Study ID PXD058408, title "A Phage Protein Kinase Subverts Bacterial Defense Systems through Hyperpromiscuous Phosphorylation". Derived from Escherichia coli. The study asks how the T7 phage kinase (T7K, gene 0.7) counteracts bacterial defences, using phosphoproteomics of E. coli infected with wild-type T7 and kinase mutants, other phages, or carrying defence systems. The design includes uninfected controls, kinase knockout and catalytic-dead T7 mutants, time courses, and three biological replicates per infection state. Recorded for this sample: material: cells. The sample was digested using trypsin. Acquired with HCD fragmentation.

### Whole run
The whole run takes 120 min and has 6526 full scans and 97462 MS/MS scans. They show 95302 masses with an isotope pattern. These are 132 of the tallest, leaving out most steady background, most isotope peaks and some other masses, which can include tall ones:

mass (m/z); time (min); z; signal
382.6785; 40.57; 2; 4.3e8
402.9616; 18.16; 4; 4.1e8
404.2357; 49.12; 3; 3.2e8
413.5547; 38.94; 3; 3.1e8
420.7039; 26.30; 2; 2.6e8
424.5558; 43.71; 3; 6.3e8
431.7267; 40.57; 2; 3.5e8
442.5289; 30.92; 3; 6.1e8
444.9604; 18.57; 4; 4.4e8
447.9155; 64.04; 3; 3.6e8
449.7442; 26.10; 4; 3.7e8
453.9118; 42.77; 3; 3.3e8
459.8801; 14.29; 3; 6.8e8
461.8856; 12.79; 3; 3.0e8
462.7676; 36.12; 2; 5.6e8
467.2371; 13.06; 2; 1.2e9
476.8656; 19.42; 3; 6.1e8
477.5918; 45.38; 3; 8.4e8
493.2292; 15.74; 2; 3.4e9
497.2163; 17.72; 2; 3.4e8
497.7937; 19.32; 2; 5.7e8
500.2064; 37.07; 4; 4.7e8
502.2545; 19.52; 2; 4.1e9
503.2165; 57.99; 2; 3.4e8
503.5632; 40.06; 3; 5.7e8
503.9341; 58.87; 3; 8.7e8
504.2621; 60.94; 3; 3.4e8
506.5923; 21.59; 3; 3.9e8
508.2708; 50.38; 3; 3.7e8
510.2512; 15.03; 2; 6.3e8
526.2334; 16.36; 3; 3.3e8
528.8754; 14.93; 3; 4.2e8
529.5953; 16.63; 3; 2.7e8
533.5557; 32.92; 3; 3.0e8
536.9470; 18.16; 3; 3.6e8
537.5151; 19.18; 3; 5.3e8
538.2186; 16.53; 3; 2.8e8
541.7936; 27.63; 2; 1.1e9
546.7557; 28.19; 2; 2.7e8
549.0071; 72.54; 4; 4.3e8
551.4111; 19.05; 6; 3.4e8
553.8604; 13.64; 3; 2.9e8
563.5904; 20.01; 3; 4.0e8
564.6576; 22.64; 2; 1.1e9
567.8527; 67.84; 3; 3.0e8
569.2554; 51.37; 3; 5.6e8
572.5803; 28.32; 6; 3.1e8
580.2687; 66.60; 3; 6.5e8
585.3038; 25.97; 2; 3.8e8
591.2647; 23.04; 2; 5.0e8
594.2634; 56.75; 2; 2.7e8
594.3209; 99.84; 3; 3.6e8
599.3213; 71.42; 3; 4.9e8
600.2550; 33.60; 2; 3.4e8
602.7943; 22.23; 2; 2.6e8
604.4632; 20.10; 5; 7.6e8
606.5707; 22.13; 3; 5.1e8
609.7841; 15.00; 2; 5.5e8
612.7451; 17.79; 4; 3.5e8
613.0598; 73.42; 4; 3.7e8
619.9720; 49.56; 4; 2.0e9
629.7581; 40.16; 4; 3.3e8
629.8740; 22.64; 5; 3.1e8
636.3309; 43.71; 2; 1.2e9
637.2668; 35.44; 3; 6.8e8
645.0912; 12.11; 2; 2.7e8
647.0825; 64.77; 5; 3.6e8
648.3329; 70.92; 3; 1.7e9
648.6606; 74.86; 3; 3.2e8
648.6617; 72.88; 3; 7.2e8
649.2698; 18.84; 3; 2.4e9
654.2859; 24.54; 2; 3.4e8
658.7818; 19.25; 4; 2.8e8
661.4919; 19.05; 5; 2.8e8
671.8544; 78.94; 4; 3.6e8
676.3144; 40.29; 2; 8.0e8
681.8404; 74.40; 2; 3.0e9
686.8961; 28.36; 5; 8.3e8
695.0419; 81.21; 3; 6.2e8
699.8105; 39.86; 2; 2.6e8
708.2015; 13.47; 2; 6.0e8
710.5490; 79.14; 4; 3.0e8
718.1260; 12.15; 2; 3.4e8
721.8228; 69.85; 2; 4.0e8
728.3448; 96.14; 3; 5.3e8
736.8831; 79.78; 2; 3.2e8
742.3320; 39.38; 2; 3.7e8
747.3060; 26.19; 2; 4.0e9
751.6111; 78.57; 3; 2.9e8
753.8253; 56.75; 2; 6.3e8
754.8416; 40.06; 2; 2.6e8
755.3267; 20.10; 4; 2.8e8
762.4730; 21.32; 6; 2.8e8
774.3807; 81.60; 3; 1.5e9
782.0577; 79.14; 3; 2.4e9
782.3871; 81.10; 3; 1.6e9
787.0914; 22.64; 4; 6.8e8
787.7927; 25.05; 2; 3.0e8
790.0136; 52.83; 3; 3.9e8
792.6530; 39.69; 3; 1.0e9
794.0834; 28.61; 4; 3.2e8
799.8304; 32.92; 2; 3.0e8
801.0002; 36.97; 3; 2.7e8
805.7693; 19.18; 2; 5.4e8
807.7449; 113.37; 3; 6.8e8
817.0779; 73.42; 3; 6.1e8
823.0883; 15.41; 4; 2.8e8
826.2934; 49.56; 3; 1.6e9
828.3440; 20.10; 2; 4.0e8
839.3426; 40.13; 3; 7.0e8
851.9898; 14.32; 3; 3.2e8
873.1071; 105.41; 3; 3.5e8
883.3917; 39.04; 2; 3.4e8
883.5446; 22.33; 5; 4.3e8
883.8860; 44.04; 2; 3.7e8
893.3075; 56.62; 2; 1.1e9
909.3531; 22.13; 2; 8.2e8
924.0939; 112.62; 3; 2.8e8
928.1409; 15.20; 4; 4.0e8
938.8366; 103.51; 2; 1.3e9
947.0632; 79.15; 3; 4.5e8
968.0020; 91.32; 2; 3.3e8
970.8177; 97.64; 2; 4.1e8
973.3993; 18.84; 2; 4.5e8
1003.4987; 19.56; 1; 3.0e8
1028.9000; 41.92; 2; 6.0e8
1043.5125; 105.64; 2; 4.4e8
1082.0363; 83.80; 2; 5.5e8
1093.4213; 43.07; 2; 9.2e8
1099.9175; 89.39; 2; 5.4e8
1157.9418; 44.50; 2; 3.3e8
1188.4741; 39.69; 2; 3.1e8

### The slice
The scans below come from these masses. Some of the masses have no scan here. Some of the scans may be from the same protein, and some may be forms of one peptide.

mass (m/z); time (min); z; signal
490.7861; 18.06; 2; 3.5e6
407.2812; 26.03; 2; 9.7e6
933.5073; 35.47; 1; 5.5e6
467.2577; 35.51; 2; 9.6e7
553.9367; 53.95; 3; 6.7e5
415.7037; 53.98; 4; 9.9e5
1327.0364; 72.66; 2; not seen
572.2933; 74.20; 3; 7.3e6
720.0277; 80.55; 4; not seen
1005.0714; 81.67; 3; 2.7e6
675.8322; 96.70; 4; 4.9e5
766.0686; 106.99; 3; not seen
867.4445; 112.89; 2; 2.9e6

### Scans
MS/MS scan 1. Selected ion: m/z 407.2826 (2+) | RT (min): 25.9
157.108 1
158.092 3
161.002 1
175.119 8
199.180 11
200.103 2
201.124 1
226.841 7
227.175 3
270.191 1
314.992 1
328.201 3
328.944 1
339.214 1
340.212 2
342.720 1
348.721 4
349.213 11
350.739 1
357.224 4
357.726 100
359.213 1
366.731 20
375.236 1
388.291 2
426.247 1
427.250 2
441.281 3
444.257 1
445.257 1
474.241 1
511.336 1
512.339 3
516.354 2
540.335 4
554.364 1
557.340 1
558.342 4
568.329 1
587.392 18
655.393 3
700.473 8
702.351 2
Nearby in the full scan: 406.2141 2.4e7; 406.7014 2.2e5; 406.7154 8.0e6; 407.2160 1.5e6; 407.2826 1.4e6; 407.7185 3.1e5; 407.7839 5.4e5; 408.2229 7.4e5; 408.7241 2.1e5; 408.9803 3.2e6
ID: LLAQKLK (very strong)
Source protein: Large ribosomal subunit protein uL4 (rplD, P60725)
Annotation: {"199.180": "a2", "227.175": "b2", "350.739": "y6++", "388.291": "y3", "516.354": "y4", "554.364": "b5", "587.392": "y5", "700.473": "y6"}

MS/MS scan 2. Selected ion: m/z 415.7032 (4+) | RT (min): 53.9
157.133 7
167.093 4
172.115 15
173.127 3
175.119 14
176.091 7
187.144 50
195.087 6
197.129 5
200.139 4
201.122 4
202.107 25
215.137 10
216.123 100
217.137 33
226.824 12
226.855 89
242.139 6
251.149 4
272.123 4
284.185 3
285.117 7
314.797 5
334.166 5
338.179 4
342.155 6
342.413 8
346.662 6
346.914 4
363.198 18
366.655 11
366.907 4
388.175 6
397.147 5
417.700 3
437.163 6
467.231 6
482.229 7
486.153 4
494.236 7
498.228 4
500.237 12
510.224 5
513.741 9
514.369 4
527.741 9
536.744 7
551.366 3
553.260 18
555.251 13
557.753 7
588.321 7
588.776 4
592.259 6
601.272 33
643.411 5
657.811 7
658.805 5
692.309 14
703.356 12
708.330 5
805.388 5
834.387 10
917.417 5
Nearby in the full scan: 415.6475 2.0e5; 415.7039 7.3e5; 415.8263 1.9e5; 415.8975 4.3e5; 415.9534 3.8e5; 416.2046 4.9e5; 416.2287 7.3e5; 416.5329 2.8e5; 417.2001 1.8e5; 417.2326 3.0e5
ID: MLTLSDGHLHGGVGHE (very strong)
Source protein: Cell division ATP-binding protein FtsE (ftsE, P0A9R9)
Annotation: {"217.137": "a2", "285.117": "y2", "346.662": "y7++", "397.147": "int SDGH", "498.228": "y5", "500.237": "y10++", "555.251": "y6", "557.753": "y11++", "592.259": "y12-H2O++", "601.272": "y12++", "657.811": "y13++", "692.309": "y7", "708.330": "y14++", "805.388": "y8"}

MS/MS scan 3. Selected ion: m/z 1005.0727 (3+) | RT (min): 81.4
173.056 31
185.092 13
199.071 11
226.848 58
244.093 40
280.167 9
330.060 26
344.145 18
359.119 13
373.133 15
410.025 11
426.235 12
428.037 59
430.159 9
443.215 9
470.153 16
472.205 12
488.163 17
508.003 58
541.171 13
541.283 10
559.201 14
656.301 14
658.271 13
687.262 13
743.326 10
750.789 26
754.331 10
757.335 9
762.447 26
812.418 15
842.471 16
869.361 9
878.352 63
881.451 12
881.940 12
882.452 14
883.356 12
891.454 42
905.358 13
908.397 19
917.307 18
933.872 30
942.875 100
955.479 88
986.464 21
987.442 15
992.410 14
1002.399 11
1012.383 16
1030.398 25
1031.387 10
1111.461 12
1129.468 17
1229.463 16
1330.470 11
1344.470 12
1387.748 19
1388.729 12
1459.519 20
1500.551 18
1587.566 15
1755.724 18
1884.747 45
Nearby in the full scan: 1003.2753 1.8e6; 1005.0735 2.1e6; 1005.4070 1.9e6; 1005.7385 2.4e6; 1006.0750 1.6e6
ID: DGAEDAQDDLVPSIQDDGC[Carbamidomethyl]ESGAC[Glutathione]KI (strong)
Source protein: Ribonucleoside-diphosphate reductase 1 subunit alpha (nrdA, P00452)
Annotation: {"173.056": "b2", "244.093": "b3", "344.145": "int DDL", "359.119": "int QDD", "373.133": "b4", "426.235": "int PSIQ", "430.159": "int DAQD", "443.215": "int DDLV", "470.153": "b5-H2O", "472.205": "int QDDL", "488.163": "b5", "559.201": "b6", "687.262": "b7", "917.307": "b9", "933.872": "y15-H2O++", "942.875": "y15++", "992.410": "y16++", "1002.399": "a10", "1012.383": "b10-H2O", "1030.398": "b10", "1111.461": "b11-H2O", "1129.468": "b11", "1229.463": "y9", "1459.519": "y11", "1587.566": "y12", "1884.747": "y15"}

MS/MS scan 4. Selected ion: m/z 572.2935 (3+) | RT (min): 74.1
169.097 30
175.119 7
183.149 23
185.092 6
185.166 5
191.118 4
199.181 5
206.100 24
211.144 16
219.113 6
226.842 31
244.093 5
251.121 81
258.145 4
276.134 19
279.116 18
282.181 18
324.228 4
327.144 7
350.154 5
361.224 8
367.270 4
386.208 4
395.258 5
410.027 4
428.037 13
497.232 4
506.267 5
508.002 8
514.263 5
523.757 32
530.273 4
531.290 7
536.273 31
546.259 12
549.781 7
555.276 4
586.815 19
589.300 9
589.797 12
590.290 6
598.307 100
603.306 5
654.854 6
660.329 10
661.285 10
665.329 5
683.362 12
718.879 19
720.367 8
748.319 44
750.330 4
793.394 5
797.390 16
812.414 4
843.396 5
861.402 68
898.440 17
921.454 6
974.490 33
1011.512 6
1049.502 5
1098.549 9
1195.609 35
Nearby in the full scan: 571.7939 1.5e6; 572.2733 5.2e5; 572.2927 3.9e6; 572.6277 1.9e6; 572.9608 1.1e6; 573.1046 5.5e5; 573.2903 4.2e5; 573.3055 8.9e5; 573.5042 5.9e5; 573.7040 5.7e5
ID: MFAGLPSLTHEQQQK (very strong)
Source protein: UPF0181 protein YoaH (yoaH, P67340)
Annotation: {"183.149": "int LP-CO", "185.092": "int PS", "191.118": "int FA-CO", "211.144": "int LP", "219.113": "int FA", "251.121": "a2", "258.145": "y2-NH3", "276.134": "int FAG", "279.116": "b2", "350.154": "b3", "386.208": "y3-NH3", "506.267": "y8++", "514.263": "y4-NH3", "531.290": "y4", "549.781": "y9++", "589.300": "y10-H2O++", "589.797": "y10-NH3++", "598.307": "y10++", "654.854": "y11++", "660.329": "y5", "665.329": "int PSLTHE", "683.362": "y12++", "718.879": "y13++", "797.390": "y6", "898.440": "y7", "1011.512": "y8", "1098.549": "y9", "1195.609": "y10"}

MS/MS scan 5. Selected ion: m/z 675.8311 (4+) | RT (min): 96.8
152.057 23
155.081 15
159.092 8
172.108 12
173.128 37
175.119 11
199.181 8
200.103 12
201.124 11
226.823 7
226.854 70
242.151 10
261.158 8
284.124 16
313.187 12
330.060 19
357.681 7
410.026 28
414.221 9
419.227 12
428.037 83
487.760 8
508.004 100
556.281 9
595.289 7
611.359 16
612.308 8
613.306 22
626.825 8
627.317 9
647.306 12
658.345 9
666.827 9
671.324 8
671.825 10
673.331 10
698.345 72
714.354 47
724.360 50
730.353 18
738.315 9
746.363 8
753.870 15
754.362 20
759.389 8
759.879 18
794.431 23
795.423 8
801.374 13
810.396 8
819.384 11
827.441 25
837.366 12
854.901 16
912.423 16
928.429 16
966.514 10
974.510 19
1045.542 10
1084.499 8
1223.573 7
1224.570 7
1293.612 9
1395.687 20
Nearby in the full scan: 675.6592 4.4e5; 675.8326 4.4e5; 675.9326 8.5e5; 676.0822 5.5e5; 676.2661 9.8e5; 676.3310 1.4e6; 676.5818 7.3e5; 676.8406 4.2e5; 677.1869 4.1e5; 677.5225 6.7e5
ID: QALQGVTFHMQPGEMAFLTGHSGAGK (strong)
Source protein: Cell division ATP-binding protein FtsE (ftsE, P0A9R9)
Annotation: {"172.108": "a2", "200.103": "b2", "284.124": "int PGE", "313.187": "b3", "357.681": "y8++", "414.221": "y9++", "419.227": "y5", "487.760": "y10++", "556.281": "y6", "595.289": "y7-H2O", "612.308": "b11-H2O++", "613.306": "y7", "671.324": "p-H2O++++", "698.345": "b13++", "714.354": "y8", "730.353": "y15++", "753.870": "b14-H2O++", "754.362": "b14-NH3++", "819.384": "b15-H2O++", "827.441": "y9", "854.901": "b16-H2O++", "928.429": "y18++", "974.510": "y10", "1045.542": "y11", "1224.570": "b11-NH3", "1395.687": "b13"}

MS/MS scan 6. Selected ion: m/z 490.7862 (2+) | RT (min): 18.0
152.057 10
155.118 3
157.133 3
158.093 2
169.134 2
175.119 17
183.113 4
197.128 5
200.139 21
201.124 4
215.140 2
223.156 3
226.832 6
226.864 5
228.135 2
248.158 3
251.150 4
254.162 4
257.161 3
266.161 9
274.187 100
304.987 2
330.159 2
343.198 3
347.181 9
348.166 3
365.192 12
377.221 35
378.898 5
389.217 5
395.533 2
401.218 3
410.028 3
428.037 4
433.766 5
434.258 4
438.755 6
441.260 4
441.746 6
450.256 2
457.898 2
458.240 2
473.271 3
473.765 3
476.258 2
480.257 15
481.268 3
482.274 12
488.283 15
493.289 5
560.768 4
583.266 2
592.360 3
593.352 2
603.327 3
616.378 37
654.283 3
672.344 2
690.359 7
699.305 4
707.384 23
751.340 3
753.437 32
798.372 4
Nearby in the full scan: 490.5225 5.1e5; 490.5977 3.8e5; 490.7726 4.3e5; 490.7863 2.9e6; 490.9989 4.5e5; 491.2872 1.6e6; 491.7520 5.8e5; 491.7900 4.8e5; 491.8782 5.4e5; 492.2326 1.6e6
ID: NLHKVDVR (very strong)
Source protein: Large ribosomal subunit protein uL4 (rplD, P60725)
Annotation: {"158.093": "y1-NH3", "175.119": "y1", "200.139": "a2", "223.156": "int LH-CO", "228.135": "b2", "251.150": "int LH", "257.161": "y2-NH3", "266.161": "int HK", "274.187": "y2", "343.198": "int KVD", "347.181": "b3-H2O", "348.166": "b3-NH3", "365.192": "b3", "377.221": "y6++", "389.217": "y3", "433.766": "y7++", "476.258": "b4-NH3", "480.257": "int HKVD", "482.274": "p-NH3++", "488.283": "y4", "493.289": "b4", "592.360": "b5", "616.378": "y5", "690.359": "b6-NH3", "707.384": "b6", "753.437": "y6"}

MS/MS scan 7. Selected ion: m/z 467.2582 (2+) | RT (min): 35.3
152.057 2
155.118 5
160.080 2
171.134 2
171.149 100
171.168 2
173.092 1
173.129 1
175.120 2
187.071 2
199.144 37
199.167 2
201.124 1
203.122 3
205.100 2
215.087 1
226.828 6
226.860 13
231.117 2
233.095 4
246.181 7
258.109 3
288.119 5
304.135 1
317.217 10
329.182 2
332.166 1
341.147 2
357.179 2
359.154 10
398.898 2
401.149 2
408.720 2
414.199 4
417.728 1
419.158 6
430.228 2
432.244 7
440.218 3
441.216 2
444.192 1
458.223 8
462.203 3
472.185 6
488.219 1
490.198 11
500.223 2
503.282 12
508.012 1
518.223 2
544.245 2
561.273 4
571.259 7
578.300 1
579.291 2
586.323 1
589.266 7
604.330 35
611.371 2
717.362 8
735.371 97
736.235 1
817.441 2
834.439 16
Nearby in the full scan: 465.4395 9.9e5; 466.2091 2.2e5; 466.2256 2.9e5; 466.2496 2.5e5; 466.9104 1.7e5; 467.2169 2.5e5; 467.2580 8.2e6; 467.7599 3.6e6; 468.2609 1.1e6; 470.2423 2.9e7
ID: VVMTADAVK (very strong)
Source protein: Large ribosomal subunit protein uL4 (rplD, P60725)
Annotation: {"171.149": "a2", "173.092": "int TA", "187.071": "int AD", "199.144": "b2", "203.122": "int VM-CO", "205.100": "int MT-CO", "231.117": "int VM", "233.095": "int MT", "246.181": "y2", "258.109": "int ADA", "288.119": "int TAD", "304.135": "int MTA", "317.217": "y3", "332.166": "int VMT", "357.179": "int ADAV", "359.154": "int TADA", "408.720": "y8-H2O++", "417.728": "y8++", "419.158": "int MTAD", "432.244": "y4", "503.282": "y5", "586.323": "y6-H2O", "604.330": "y6", "717.362": "y7-H2O", "735.371": "y7", "834.439": "y8"}

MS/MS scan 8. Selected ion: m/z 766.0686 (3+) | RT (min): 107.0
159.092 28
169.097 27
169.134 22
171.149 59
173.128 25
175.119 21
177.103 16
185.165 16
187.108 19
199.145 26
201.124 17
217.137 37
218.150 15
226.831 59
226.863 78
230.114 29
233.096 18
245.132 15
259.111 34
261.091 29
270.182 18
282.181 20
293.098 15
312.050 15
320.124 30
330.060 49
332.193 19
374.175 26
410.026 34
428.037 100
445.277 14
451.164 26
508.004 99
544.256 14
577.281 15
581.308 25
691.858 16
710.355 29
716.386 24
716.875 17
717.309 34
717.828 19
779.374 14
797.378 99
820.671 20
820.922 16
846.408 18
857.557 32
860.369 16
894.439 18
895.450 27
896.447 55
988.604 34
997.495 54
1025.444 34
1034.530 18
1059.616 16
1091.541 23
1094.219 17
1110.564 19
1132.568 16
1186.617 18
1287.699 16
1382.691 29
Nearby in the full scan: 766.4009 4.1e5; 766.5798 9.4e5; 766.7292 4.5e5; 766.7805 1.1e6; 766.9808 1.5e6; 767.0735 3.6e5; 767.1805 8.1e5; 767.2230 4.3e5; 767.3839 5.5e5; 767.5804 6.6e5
ID: MELVLKDAQSALTVSETTFGR (strong)
Source protein: Large ribosomal subunit protein uL4 (rplD, P60725)
Annotation: {"175.119": "y1", "233.096": "a2", "261.091": "b2", "374.175": "b3", "581.308": "y5", "710.355": "y6", "779.374": "y7-H2O", "797.378": "y7", "896.447": "y8", "997.495": "y9", "1186.617": "b11"}

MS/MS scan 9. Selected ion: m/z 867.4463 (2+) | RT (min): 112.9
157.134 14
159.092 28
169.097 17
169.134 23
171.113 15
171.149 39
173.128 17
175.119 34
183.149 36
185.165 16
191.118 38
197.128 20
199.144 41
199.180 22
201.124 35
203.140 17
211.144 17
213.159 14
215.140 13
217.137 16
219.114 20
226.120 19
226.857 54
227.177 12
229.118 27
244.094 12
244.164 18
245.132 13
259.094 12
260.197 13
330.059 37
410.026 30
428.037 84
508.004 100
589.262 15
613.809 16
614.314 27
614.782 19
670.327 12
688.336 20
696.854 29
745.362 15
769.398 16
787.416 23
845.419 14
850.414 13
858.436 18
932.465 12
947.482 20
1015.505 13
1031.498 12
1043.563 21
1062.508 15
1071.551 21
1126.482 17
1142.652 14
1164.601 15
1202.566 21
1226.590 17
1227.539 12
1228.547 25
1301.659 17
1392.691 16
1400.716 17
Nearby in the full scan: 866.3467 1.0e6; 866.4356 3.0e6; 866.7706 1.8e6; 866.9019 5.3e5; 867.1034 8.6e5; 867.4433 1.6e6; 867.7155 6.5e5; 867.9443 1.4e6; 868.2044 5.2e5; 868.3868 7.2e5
ID: VVMTADAVKQVEEMLA (strong)
Source protein: Large ribosomal subunit protein uL4 (rplD, P60725)
Annotation: {"171.149": "a2", "199.144": "b2", "203.140": "y2", "670.327": "b7-H2O", "688.336": "b7", "769.398": "b8-H2O", "787.416": "b8", "858.436": "p-H2O++", "947.482": "y8", "1043.563": "b10", "1400.716": "b13"}

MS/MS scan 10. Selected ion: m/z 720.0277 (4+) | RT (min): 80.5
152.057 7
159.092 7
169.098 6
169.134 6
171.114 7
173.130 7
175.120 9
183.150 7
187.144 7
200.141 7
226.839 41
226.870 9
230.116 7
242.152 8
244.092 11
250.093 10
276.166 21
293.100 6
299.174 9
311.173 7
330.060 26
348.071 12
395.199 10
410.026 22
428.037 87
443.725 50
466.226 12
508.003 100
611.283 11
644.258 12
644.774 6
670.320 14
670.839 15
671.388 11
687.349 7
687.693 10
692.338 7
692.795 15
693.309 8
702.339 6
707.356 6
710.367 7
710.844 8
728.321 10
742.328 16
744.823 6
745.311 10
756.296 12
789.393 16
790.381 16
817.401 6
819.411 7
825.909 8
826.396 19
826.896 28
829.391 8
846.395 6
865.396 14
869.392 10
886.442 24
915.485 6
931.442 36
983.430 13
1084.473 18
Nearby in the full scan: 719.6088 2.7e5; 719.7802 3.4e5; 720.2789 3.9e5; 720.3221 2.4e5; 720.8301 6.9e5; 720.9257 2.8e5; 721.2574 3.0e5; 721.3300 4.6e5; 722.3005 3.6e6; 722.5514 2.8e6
ID: not identified

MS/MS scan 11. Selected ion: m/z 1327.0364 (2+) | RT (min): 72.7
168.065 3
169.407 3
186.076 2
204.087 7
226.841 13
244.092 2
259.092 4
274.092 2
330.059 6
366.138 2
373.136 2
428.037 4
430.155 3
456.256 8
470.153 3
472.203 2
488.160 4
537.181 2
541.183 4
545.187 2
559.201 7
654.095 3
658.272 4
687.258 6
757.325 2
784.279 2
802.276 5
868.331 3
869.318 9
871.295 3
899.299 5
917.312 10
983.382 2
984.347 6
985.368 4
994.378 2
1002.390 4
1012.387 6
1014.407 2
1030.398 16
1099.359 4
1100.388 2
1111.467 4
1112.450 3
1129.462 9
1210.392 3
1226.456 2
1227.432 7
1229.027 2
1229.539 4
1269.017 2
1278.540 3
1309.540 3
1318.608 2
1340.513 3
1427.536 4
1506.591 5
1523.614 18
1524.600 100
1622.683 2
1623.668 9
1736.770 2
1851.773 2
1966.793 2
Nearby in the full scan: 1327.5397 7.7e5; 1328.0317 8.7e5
ID: unknown

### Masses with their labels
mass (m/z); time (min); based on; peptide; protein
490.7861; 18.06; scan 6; NLHKVDVR; rplD
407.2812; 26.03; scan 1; LLAQKLK; rplD
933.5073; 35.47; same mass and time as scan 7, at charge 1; VVMTADAVK; rplD
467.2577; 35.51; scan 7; VVMTADAVK; rplD
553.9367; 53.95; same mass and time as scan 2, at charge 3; MLTLSDGHLHGGVGHE; ftsE
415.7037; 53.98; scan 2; MLTLSDGHLHGGVGHE; ftsE
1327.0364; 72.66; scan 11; not assigned; -
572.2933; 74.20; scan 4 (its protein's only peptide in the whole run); MFAGLPSLTHEQQQK; yoaH (rests on one peptide)
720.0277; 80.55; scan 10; not assigned; -
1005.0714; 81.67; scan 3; DGAEDAQDDLVPSIQDDGC[Carbamidomethyl]ESGAC[Glutathione]KI; nrdA
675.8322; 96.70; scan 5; QALQGVTFHMQPGEMAFLTGHSGAGK; ftsE
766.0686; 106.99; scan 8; MELVLKDAQSALTVSETTFGR; rplD
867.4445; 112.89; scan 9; VVMTADAVKQVEEMLA; rplD

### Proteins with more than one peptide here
- Scans 1, 6, 7, 8 and 9: 5 peptides of Large ribosomal subunit protein uL4 (rplD, P60725). These scans cover residues 1-21, 133-139, 163-170 and 186-201 of its 201 residues.
- Scans 2 and 5: 2 peptides of Cell division ATP-binding protein FtsE (ftsE, P0A9R9). These scans cover residues 16-41 and 207-222 of its 222 residues.